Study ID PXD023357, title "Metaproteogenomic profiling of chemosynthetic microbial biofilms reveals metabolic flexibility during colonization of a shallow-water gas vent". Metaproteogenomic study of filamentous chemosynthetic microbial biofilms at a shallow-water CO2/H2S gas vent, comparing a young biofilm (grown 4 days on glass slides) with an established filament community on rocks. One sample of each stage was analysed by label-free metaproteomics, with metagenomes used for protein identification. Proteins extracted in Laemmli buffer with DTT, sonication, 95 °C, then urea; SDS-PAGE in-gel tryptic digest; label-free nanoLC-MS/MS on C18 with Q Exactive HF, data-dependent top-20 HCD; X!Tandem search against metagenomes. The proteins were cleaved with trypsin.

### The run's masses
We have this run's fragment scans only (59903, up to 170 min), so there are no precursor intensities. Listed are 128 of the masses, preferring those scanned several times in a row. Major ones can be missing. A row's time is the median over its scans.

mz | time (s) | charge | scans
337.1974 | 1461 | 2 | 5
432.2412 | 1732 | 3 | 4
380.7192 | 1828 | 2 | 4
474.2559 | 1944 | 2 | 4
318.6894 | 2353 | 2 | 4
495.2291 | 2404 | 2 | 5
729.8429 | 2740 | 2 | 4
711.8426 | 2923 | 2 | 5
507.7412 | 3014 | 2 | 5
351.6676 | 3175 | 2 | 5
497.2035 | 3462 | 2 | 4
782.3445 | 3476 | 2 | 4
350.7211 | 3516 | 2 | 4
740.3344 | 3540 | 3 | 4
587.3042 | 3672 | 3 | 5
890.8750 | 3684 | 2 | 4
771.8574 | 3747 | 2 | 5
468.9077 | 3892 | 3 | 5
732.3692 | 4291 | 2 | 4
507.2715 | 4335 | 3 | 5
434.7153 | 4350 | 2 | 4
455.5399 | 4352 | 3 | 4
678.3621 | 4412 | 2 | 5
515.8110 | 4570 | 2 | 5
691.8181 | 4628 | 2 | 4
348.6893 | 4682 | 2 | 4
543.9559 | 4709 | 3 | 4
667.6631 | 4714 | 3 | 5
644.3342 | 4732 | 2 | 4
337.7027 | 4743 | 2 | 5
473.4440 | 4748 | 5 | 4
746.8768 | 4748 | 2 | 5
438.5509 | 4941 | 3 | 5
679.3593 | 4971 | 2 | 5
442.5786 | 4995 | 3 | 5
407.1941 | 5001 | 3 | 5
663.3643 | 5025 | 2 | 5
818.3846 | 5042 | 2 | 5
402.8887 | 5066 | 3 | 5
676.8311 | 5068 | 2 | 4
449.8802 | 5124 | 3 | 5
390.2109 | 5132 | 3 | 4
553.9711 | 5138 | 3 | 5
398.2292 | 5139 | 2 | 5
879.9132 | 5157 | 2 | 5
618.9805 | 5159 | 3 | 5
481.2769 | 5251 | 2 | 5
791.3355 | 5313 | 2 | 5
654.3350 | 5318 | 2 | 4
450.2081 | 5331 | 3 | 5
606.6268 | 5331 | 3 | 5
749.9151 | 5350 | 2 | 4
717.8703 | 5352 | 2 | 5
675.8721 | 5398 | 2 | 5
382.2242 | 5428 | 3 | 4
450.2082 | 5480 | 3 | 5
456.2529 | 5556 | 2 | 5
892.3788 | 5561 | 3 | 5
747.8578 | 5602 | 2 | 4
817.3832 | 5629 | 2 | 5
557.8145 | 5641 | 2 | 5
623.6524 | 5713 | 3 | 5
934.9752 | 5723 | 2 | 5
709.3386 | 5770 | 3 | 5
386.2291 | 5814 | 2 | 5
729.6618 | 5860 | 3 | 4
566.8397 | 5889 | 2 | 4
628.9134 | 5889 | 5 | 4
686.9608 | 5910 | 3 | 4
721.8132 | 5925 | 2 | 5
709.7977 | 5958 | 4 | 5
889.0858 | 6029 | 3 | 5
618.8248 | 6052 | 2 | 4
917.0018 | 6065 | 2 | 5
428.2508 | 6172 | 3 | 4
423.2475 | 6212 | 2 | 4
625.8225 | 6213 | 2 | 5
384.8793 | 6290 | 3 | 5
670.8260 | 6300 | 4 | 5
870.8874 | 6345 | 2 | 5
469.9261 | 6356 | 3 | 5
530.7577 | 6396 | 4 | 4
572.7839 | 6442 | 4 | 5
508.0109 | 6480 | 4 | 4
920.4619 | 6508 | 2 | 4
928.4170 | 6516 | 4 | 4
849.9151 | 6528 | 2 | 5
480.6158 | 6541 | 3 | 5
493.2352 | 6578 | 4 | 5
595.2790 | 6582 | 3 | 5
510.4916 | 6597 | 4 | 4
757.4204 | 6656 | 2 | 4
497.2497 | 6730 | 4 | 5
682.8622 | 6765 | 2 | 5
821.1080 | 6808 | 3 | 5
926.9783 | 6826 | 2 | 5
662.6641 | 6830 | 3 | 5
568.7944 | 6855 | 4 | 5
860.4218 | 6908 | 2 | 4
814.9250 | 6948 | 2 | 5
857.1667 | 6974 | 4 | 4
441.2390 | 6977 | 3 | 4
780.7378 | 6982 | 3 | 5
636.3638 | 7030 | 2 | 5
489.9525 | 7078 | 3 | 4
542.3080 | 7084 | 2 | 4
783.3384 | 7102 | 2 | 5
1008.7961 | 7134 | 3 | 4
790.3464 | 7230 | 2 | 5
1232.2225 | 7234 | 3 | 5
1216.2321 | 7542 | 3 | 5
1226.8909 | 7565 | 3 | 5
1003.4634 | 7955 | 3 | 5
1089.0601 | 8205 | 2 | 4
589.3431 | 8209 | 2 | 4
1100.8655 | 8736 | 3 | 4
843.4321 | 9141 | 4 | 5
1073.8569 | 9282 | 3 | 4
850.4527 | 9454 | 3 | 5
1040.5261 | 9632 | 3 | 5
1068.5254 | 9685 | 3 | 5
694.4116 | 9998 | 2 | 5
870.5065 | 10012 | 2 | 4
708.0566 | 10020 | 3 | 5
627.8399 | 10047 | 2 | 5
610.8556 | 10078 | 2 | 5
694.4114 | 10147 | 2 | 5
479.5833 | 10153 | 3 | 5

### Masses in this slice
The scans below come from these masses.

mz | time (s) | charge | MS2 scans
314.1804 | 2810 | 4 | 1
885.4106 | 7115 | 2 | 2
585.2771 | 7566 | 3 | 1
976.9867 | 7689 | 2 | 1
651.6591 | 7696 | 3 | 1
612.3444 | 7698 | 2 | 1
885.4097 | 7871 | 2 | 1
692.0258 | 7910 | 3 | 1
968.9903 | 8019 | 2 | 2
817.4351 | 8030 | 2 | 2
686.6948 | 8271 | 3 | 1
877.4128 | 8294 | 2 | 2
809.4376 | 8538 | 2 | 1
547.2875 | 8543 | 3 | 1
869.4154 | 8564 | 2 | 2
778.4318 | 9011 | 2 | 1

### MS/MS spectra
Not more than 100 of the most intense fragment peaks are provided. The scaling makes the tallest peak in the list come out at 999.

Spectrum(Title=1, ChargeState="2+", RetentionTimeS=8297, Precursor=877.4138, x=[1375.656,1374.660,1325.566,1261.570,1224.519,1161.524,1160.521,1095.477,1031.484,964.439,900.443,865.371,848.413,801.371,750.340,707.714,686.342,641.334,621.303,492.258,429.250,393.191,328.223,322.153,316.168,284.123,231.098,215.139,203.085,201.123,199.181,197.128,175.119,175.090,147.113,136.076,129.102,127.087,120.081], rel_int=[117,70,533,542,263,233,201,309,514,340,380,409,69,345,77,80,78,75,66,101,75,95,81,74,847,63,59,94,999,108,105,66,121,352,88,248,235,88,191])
Fragment annotation: 175.09 [a2] | 175.12 [y1] | 197.13 [int. LT-H2O] | 203.09 [b2] | 215.14 [int. LT] | 231.10 [int. TE] | 316.17 [b3] | 322.15 [y2] | 328.22 [int. LLT] | 393.19 [y3] | 429.25 [b4] | 492.26 [y4] | 621.30 [y5] | 641.33 [b6-H2O] | 686.34 [y6-CH4SO] | 750.34 [y6] | 801.37 [y7-CH4SO] | 865.37 [y7] | 900.44 [y8-CH4SO] | 964.44 [y8] | 1031.48 [y9-CH4SO] | 1095.48 [y9] | 1160.52 [y10-CH4SO] | 1161.52 [y10-CH4SO iso1] | 1224.52 [y10] | 1261.57 [y11-CH4SO] | 1325.57 [y11] | 1374.66 [y12-CH4SO] | 1375.66 [y12-CH4SO iso1]
Rank 1: AMLLTEMVDEEVAM(ox)R
Posterior probability: 0.99
Other candidates: -

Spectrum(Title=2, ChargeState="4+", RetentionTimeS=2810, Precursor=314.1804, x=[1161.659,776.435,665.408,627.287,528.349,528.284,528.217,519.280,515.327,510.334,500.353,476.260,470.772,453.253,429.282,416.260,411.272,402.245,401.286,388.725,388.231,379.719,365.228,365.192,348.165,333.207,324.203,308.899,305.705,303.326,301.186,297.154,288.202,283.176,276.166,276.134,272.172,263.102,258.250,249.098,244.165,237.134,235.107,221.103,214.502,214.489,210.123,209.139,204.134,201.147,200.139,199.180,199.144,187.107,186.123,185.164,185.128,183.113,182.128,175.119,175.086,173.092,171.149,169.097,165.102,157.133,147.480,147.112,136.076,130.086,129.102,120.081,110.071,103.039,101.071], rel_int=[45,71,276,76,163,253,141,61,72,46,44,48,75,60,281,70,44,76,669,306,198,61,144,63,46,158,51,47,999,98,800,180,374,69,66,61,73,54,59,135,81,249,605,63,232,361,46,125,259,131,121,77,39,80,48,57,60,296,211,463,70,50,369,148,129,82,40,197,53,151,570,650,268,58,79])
Fragment annotation: 101.07 [Imm-Q] | 110.07 [Imm-H] | 120.08 [Imm-F] | 129.10 [y1-H2O] | 130.09 [y1-NH3] | 147.11 [y1] | 171.15 [a2] | 186.12 [y2-H2O] | 187.11 [y2-NH3] | 199.14 [b2] | 204.13 [y2] | 283.18 [y3-H2O] | 301.19 [y3] | 333.21 [y6++] | 365.19 [int. QHV] | 365.23 [int. HVK] | 388.73 [y7-NH3++] | 411.27 [y4-H2O] | 429.28 [y4] | 470.77 [y8++] | 519.28 [y9-H2O++] | 528.22 [int. DFQH] | 528.28 [y9++] | 528.35 [y5] | 665.41 [y6] | 776.44 [y7-NH3]
Rank 1: VVDFQHVKPGK
Posterior probability: 0.99
Other candidates: -

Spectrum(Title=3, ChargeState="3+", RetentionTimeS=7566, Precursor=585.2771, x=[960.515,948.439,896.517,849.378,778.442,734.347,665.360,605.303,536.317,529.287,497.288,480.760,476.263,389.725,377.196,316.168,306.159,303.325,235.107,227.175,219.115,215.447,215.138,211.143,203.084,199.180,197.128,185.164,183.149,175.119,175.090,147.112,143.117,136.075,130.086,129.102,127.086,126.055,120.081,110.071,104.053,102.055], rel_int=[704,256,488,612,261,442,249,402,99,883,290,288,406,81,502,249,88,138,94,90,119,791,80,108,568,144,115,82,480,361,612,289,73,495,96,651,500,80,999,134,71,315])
Same neutral mass as scan 1, at another charge, but 12 min earlier. A modification may sit on another residue here, which would move the fragments between the two sites. Shared peaks include scan 1's b2, b3 and y1.
Fragment annotation: 102.06 [Imm-E] | 104.05 [Imm-M] | 175.09 [a2] | 175.12 [y1] | 203.08 [b2] | 306.16 [y2] | 316.17 [b3] | 377.20 [y3] | 476.26 [y4] | 605.30 [y5] | 734.35 [y6] | 849.38 [y7] | 948.44 [y8]
Rank 1: AMLLTEM(ox)VDEEVAMR
Posterior probability: 0.99
Other candidates: -

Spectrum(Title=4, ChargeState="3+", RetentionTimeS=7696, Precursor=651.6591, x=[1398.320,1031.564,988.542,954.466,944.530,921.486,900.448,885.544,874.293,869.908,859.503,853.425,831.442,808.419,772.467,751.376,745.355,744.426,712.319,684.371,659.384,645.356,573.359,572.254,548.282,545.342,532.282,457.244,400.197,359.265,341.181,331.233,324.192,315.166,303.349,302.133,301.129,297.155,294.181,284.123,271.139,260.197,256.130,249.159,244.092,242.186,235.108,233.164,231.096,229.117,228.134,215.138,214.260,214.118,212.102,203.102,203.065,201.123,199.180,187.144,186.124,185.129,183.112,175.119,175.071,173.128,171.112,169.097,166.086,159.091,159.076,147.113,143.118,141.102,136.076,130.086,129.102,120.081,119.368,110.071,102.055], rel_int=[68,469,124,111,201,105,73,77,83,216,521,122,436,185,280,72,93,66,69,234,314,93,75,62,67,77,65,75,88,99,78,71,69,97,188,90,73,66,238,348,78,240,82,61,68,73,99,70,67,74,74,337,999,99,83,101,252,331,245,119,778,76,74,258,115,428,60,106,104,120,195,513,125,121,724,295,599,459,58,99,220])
Fragment annotation: 102.06 [Imm-E] | 129.10 [y1-H2O] | 130.09 [y1-NH3] | 147.11 [y1] | 159.09 [Imm-W] | 175.07 [a2] | 203.07 [b2] | 242.19 [y2-H2O] | 260.20 [y2] | 284.12 [b3-H2O] | 297.16 [int. SIN-H2O] | 302.13 [b3] | 315.17 [int. SIN] | 359.27 [y3] | 400.20 [int. NWV] | 545.34 [y4] | 659.38 [y5] | 772.47 [y6] | 859.50 [y7] | 988.54 [y8]
Rank 1: DSVVM(ox)TSGATESINWVIK
Posterior probability: 0.99
Other candidates: -

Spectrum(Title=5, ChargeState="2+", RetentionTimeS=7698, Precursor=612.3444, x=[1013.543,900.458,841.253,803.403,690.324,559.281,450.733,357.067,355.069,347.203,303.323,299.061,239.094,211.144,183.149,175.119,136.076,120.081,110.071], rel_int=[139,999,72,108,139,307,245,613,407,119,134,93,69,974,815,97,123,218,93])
Fragment annotation: 175.12 [y1] | 183.15 [a2] | 211.14 [b2] | 347.20 [y3] | 450.73 [y8++] | 559.28 [y5] | 690.32 [y6] | 803.40 [y7] | 900.46 [y8] | 1013.54 [y9]
Rank 1: IPLPLMPDATR
Posterior probability: 0.99
Other candidates: -

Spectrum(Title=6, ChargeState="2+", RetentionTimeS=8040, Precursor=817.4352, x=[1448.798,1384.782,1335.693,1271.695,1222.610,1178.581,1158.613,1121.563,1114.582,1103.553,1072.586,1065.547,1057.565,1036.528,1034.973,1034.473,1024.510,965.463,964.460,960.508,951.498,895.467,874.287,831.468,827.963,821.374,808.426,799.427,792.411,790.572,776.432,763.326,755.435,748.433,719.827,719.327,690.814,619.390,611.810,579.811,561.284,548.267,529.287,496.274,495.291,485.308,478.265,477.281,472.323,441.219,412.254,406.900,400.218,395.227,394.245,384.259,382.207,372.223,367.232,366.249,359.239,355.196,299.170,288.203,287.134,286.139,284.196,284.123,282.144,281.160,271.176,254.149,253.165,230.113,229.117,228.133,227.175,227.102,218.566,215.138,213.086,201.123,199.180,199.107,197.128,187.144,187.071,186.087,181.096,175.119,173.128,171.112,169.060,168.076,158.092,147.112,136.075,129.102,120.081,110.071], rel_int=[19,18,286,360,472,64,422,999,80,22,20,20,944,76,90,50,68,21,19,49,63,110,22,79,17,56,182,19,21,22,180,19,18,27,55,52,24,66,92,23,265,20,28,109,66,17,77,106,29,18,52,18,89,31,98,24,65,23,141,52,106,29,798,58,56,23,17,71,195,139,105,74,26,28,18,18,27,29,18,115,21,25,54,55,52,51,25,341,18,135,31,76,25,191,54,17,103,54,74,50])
Fragment annotation: 120.08 [Imm-F] | 158.09 [a2] | 168.08 [b2-H2O] | 169.06 [b2-NH3] | 171.11 [int. GI] | 175.12 [y1] | 181.10 [int. TP-H2O] | 186.09 [b2] | 187.14 [int. IT-CO] | 197.13 [int. IT-H2O] | 199.11 [int. TP] | 199.18 [int. II-CO] | 215.14 [int. IT] | 227.10 [int. PE] | 227.18 [int. II] | 271.18 [a3] | 281.16 [b3-H2O] | 282.14 [b3-NH3] | 284.20 [int. GII] | 288.20 [y2] | 299.17 [b3] | 359.24 [y3] | 384.26 [a4] | 394.25 [b4-H2O] | 395.23 [b4-NH3] | 412.25 [b4] | 472.32 [y4] | 495.29 [b5-H2O] | 496.27 [b5-NH3] | 529.29 [y9-CH4SO++] | 561.28 [y9++] | 579.81 [y10-CH4SO++] | 611.81 [y10++] | 619.39 [y5] | 748.43 [y6] | 763.33 [int. PEM(ox)EFI] | 808.43 [precursor-H2O++] | 831.47 [y7-CH4SO] | 895.47 [y7] | 960.51 [y8-CH4SO] | 1024.51 [y8] | 1057.57 [y9-CH4SO] | 1103.55 [y9-H2O] | 1121.56 [y9] | 1158.61 [y10-CH4SO] | 1222.61 [y10] | 1271.70 [y11-CH4SO] | 1335.69 [y11] | 1384.78 [y12-CH4SO]
Rank 1: QGIITPEM(ox)EFIAIR
Posterior probability: 0.50
Other candidates: QGIITPEM(ox)EFIALR - 0.50

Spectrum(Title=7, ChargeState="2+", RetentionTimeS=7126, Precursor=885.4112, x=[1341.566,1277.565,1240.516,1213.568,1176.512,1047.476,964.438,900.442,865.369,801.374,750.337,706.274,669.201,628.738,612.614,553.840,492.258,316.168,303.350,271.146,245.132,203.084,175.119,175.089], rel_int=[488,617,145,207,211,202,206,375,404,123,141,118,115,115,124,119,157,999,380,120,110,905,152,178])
Against scan 1, this peptide measures about 15.99 Da heavier. The peaks in common include scan 1's b2, b3, y1, y4, y6, y7 and y8. Moved by the same mass: that scan's y10 to 1240.52, y11 to 1341.57.
Fragment annotation: 175.09 [a2] | 175.12 [y1] | 203.08 [b2] | 245.13 [int. ML] | 316.17 [b3] | 492.26 [y4] | 750.34 [y6] | 801.37 [y7-CH4SO] | 865.37 [y7] | 900.44 [y8-CH4SO] | 964.44 [y8] | 1047.48 [y9-CH4SO] | 1176.51 [y10-CH4SO] | 1240.52 [y10] | 1277.57 [y11-CH4SO] | 1341.57 [y11]
Rank 1: AMLLTEM(ox)VDEEVAM(ox)R
Posterior probability: 0.99
Other candidates: -

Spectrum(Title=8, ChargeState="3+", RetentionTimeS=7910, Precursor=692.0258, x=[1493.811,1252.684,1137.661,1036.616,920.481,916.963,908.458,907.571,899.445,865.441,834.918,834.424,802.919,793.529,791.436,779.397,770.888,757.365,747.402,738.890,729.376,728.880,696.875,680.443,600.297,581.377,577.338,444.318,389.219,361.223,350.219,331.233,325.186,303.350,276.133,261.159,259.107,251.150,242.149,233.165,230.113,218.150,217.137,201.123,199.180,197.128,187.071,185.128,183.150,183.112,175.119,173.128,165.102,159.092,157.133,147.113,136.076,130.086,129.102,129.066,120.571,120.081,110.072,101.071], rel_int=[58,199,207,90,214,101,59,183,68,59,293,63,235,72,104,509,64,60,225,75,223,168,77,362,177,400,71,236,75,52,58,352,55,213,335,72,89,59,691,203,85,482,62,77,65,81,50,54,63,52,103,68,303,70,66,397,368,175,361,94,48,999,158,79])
Fragment annotation: 101.07 [a2] | 110.07 [Imm-H] | 120.08 [Imm-F] | 129.07 [b2] | 129.10 [y1-H2O] | 130.09 [y1-NH3] | 147.11 [y1] | 157.13 [int. AI-CO] | 185.13 [int. AI] | 201.12 [y2-NH3] | 218.15 [y2] | 230.11 [int. QT] | 233.17 [int. IF-CO] | 242.15 [b3] | 251.15 [int. HL] | 261.16 [int. IF] | 276.13 [int. FQ] | 331.23 [y3] | 350.22 [int. IVH] | 361.22 [a4] | 389.22 [b4] | 444.32 [y4] | 581.38 [y5] | 680.44 [y6] | 696.88 [y13-CH4SO++] | 728.88 [y13++] | 729.38 [y13++ iso1] | 747.40 [y14-CH4SO++] | 770.89 [y14-NH3++] | 779.40 [y14++] | 793.53 [y7] | 834.42 [y15-H2O++] | 834.92 [y15-NH3++] | 907.57 [y8] | 908.46 [y16-NH3++] | 916.96 [y16++] | 1036.62 [y9] | 1137.66 [y10] | 1252.68 [y11]
Rank 1: GAIFQTGM(ox)DTENIVHLIAK
Posterior probability: 0.99
Other candidates: -

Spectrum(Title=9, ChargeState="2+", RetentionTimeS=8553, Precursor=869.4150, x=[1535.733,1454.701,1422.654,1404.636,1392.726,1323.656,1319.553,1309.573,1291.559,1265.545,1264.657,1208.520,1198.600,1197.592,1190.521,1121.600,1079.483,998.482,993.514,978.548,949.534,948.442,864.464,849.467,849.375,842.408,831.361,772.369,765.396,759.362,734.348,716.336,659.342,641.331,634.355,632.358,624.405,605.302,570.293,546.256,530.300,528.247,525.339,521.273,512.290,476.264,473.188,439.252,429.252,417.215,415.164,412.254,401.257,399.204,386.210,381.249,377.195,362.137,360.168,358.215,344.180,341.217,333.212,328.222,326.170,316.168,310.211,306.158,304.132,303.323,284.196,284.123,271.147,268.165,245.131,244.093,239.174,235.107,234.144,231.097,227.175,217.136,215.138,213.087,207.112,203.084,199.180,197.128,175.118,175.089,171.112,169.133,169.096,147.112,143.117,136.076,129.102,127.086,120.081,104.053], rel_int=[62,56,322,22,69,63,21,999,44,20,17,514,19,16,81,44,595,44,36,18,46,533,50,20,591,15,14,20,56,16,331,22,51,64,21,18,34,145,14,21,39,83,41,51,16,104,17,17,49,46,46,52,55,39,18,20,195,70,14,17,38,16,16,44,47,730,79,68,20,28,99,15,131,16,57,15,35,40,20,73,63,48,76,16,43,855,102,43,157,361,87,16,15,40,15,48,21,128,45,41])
Compared with scan 3, this peptide measures about 15.99 Da lighter. The peaks in common include scan 3's y1, y2, y3, y4, y5, y6, y7 and y8.
Fragment annotation: 104.05 [Imm-M] | 143.12 [int. VA-CO] | 171.11 [int. VA] | 175.09 [a2] | 175.12 [y1] | 197.13 [int. LT-H2O] | 199.18 [int. LL-CO] | 203.08 [b2] | 213.09 [int. TE-H2O] | 215.14 [int. LT] | 217.14 [int. ML-CO] | 227.18 [int. LL] | 231.10 [int. TE] | 245.13 [int. ML] | 306.16 [y2] | 310.21 [int. LLT-H2O] | 316.17 [b3] | 326.17 [int. LTE-H2O] | 328.22 [int. LLT] | 344.18 [int. LTE] | 358.22 [int. MLL] | 360.17 [y3-NH3] | 362.14 [int. TEM] | 377.20 [y3] | 401.26 [a4] | 429.25 [b4] | 473.19 [int. VDEE] | 476.26 [y4] | 512.29 [b5-H2O] | 530.30 [b5] | 605.30 [y5] | 641.33 [b6-H2O] | 659.34 [b6] | 716.34 [y6-H2O] | 734.35 [y6] | 759.36 [y13-H2O++] | 772.37 [b7-H2O] | 831.36 [y7-H2O] | 849.38 [y7] | 948.44 [y8] | 1079.48 [y9] | 1190.52 [y10-H2O] | 1208.52 [y10] | 1291.56 [y11-H2O] | 1309.57 [y11] | 1404.64 [y12-H2O] | 1422.65 [y12] | 1535.73 [y13]
Rank 1: AMLLTEMVDEEVAMR
Posterior probability: 0.99
Other candidates: -

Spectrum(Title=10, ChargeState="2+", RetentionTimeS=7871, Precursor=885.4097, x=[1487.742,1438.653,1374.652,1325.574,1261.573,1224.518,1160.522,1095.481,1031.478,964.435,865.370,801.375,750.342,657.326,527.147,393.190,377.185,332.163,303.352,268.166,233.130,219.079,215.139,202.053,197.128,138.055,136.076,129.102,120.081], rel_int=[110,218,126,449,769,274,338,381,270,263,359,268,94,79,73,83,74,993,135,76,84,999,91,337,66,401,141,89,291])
The same precursor as scan 7, but 12 min later. A modification may sit on another residue here, which would move the fragments between the two sites. The peaks in common include that scan's y6, y7 and y8.
Fragment annotation: 197.13 [int. LT-H2O] | 215.14 [int. LT] | 219.08 [b2] | 268.17 [b3-CH4SO] | 332.16 [b3] | 393.19 [y3] | 657.33 [b6-H2O] | 750.34 [y6] | 801.38 [y7-CH4SO] | 865.37 [y7] | 964.44 [y8] | 1031.48 [y9-CH4SO] | 1095.48 [y9] | 1160.52 [y10-CH4SO] | 1224.52 [y10] | 1261.57 [y11-CH4SO] | 1325.57 [y11] | 1374.65 [y12-CH4SO] | 1438.65 [y12] | 1487.74 [y13-CH4SO]
Rank 1: AM(ox)LLTEMVDEEVAM(ox)R
Posterior probability: 0.99
Other candidates: -

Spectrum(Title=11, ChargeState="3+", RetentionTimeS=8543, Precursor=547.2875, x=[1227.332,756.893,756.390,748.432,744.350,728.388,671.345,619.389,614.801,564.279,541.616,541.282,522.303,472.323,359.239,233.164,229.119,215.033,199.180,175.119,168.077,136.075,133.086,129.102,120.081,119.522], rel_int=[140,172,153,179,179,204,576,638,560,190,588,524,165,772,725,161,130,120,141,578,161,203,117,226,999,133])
Fragment annotation: 120.08 [Imm-F] | 168.08 [b2-H2O] | 175.12 [y1] | 359.24 [y3] | 472.32 [y4] | 541.28 [precursor-H2O+++] | 541.62 [precursor-NH3+++] | 564.28 [y9++] | 614.80 [y10++] | 619.39 [y5] | 671.35 [y11++] | 744.35 [b7-NH3] | 748.43 [y6] | 756.39 [y13++] | 756.89 [y13++ iso1]
Rank 1: QGIITPEMEFIAIR plus a sodium ion in place of a proton (+21.982 Da), site not determined
Posterior probability: 0.45
Other candidates: QGIITPEMEFIALR plus a sodium ion in place of a proton (+21.982 Da), site not determined - 0.45

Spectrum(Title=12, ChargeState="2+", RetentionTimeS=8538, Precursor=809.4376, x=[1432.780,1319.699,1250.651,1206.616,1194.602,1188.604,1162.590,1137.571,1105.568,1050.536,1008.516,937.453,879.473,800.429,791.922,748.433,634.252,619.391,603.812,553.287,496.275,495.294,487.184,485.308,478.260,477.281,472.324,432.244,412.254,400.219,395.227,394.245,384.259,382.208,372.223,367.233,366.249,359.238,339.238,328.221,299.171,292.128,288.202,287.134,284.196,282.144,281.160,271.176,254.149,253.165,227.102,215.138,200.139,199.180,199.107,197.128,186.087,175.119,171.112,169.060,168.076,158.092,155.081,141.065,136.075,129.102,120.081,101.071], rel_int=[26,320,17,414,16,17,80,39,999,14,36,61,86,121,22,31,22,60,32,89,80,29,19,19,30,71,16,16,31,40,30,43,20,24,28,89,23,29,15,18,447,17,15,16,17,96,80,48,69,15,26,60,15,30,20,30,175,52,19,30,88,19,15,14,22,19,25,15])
Fragment annotation: 101.07 [a1] | 120.08 [Imm-F] | 158.09 [a2] | 168.08 [b2-H2O] | 169.06 [b2-NH3] | 171.11 [int. GI] | 175.12 [y1] | 186.09 [b2] | 197.13 [int. IT-H2O] | 199.11 [int. TP] | 215.14 [int. IT] | 227.10 [int. PE] | 271.18 [a3] | 281.16 [b3-H2O] | 282.14 [b3-NH3] | 284.20 [int. GII] | 288.20 [y2] | 299.17 [b3] | 328.22 [int. IIT] | 359.24 [y3] | 384.26 [a4] | 394.25 [b4-H2O] | 395.23 [b4-NH3] | 412.25 [b4] | 472.32 [y4] | 487.18 [int. PEME] | 495.29 [b5-H2O] | 496.28 [b5-NH3] | 553.29 [y9++] | 603.81 [y10++] | 619.39 [y5] | 634.25 [int. PEMEF] | 748.43 [y6] | 800.43 [precursor-H2O++] | 879.47 [y7] | 1008.52 [y8] | 1105.57 [y9] | 1188.60 [y10-H2O] | 1206.62 [y10] | 1319.70 [y11] | 1432.78 [y12]
Rank 1: QGIITPEMEFIAIR
Posterior probability: 0.50
Other candidates: QGIITPEMEFIALR - 0.50

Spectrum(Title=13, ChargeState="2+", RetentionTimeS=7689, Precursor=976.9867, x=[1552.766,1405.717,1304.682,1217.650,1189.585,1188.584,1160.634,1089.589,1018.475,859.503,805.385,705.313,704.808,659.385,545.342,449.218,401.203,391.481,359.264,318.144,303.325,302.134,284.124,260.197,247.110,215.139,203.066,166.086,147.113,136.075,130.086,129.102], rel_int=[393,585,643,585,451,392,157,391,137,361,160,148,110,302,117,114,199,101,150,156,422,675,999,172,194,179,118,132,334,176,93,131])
The same neutral mass as scan 4, at another charge and at about the same time. Shared peaks include scan 4's b2, b3, y1, y2, y3, y4, y5 and y7.
Fragment annotation: 129.10 [y1-H2O] | 130.09 [y1-NH3] | 147.11 [y1] | 203.07 [b2] | 247.11 [int. VM(ox)] | 260.20 [y2] | 284.12 [b3-H2O] | 302.13 [b3] | 359.26 [y3] | 401.20 [b4] | 545.34 [y4] | 659.39 [y5] | 859.50 [y7] | 1089.59 [y9] | 1160.63 [y10] | 1217.65 [y11] | 1304.68 [y12] | 1405.72 [y13] | 1552.77 [y14]
Rank 1: DSVVM(ox)TSGATESINWVIK
Posterior probability: 0.99
Other candidates: -

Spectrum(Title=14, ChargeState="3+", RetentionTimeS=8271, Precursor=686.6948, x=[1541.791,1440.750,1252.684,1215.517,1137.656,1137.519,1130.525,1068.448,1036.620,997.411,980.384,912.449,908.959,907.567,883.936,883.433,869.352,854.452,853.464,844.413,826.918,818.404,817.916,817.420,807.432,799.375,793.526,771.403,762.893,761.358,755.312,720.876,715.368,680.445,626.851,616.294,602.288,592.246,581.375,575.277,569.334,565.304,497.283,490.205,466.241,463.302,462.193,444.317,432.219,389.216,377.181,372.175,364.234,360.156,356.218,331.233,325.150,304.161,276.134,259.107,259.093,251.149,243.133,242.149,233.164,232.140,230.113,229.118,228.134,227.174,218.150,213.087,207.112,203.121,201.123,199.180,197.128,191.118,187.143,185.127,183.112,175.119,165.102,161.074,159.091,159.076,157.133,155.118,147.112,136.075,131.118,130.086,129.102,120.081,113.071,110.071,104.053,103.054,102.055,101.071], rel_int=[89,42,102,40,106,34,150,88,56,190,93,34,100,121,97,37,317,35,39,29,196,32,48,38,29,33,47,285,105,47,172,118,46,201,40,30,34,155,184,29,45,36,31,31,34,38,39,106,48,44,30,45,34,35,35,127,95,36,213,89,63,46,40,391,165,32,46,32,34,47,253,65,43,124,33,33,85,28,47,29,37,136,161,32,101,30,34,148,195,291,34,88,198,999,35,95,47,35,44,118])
Compared with scan 8, this peptide measures about 15.99 Da lighter. The peaks in common include that scan's y4, y5, y6, y7, y8, y9, y10 and y11. Moved by the same mass, divided by the ion's charge: scan 8's y13++ to 720.88, y14++ to 771.40, y16++ to 908.96.
Fragment annotation: 101.07 [a2] | 102.06 [Imm-E] | 104.05 [Imm-M] | 110.07 [Imm-H] | 120.08 [Imm-F] | 129.10 [y1-H2O] | 130.09 [y1-NH3] | 147.11 [y1] | 157.13 [int. AI-CO] | 159.08 [int. TG] | 185.13 [int. AI] | 199.18 [int. LI-CO] | 201.12 [y2-NH3] | 218.15 [y2] | 227.17 [int. LI] | 228.13 [int. NI] | 230.11 [int. QT] | 242.15 [b3] | 251.15 [int. HL] | 276.13 [int. FQ] | 331.23 [y3] | 364.23 [int. HLI] | 377.18 [int. FQT] | 389.22 [b4] | 444.32 [y4] | 463.30 [int. IVHL] | 569.33 [y10++] | 581.38 [y5] | 626.85 [y11++] | 680.45 [y6] | 720.88 [y13++] | 762.89 [y14-NH3++] | 771.40 [y14++] | 793.53 [y7] | 799.38 [b15-NH3++] | 826.92 [y15-NH3++] | 907.57 [y8] | 908.96 [y16++] | 912.45 [b17-NH3++] | 1036.62 [y9] | 1137.66 [y10] | 1252.68 [y11] | 1440.75 [y13] | 1541.79 [y14]
Rank 1: GAIFQTGMDTENIVHLIAK
Posterior probability: 0.99
Other candidates: -

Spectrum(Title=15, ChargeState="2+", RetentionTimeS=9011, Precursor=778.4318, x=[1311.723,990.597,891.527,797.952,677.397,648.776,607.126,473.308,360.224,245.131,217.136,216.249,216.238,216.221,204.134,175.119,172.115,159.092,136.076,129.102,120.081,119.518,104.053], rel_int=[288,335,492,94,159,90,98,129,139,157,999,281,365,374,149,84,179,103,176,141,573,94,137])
Fragment annotation: 104.05 [Imm-M] | 120.08 [Imm-F] | 129.10 [y1-H2O] | 204.13 [y2] | 217.14 [a2] | 245.13 [b2] | 360.22 [y4] | 473.31 [y5] | 677.40 [y7] | 891.53 [y9] | 990.60 [y10] | 1311.72 [y13]
Rank 1: MISSFVITGFLGVGK
Posterior probability: 0.99
Other candidates: -

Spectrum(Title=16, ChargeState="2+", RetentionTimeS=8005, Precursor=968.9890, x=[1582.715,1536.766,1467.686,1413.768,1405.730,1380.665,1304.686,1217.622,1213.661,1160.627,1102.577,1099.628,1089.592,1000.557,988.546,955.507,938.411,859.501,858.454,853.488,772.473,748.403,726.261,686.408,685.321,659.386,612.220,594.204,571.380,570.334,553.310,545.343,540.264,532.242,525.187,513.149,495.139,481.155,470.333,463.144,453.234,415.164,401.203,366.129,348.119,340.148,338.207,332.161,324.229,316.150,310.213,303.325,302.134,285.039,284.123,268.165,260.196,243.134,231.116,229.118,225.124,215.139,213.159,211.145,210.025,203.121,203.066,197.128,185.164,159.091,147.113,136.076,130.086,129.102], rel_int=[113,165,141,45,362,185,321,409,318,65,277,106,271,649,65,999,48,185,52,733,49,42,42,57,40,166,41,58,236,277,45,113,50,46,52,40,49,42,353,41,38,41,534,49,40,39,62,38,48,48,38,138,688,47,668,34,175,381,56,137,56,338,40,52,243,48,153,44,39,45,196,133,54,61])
Against scan 4, this peptide measures about 15.99 Da lighter. Shared peaks include scan 4's b3, y1, y2, y4, y5, y6, y7 and y8.
Fragment annotation: 129.10 [y1-H2O] | 130.09 [y1-NH3] | 147.11 [y1] | 159.09 [Imm-W] | 203.07 [b2] | 260.20 [y2] | 284.12 [b3-H2O] | 302.13 [b3] | 332.16 [int. VMT] | 401.20 [b4] | 532.24 [b5] | 545.34 [y4] | 659.39 [y5] | 772.47 [y6] | 859.50 [y7] | 988.55 [y8] | 1089.59 [y9] | 1160.63 [y10] | 1304.69 [y12] | 1405.73 [y13] | 1536.77 [y14]
Rank 1: DSVVMTSGATESINWVIK
Posterior probability: 0.99
Other candidates: -

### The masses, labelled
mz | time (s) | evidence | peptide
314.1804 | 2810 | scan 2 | VVDFQHVKPGK
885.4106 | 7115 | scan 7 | AMLLTEM(ox)VDEEVAM(ox)R
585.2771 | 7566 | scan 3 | AMLLTEM(ox)VDEEVAMR
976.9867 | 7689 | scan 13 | DSVVM(ox)TSGATESINWVIK
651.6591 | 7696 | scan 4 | DSVVM(ox)TSGATESINWVIK
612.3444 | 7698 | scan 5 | IPLPLMPDATR
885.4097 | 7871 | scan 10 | AM(ox)LLTEMVDEEVAM(ox)R
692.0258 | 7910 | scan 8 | GAIFQTGM(ox)DTENIVHLIAK
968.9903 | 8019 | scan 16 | DSVVMTSGATESINWVIK
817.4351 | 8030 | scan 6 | QGIITPEM(ox)EFIAIR (I or L uncertain)
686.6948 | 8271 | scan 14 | GAIFQTGMDTENIVHLIAK
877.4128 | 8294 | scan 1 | AMLLTEMVDEEVAM(ox)R
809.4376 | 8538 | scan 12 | QGIITPEMEFIAIR (I or L uncertain)
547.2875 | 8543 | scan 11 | QGIITPEMEFIAIR with a sodium ion in place of a proton (+21.982 Da); the site is not settled (I or L uncertain)
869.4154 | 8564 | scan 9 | AMLLTEMVDEEVAMR
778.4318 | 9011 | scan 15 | MISSFVITGFLGVGK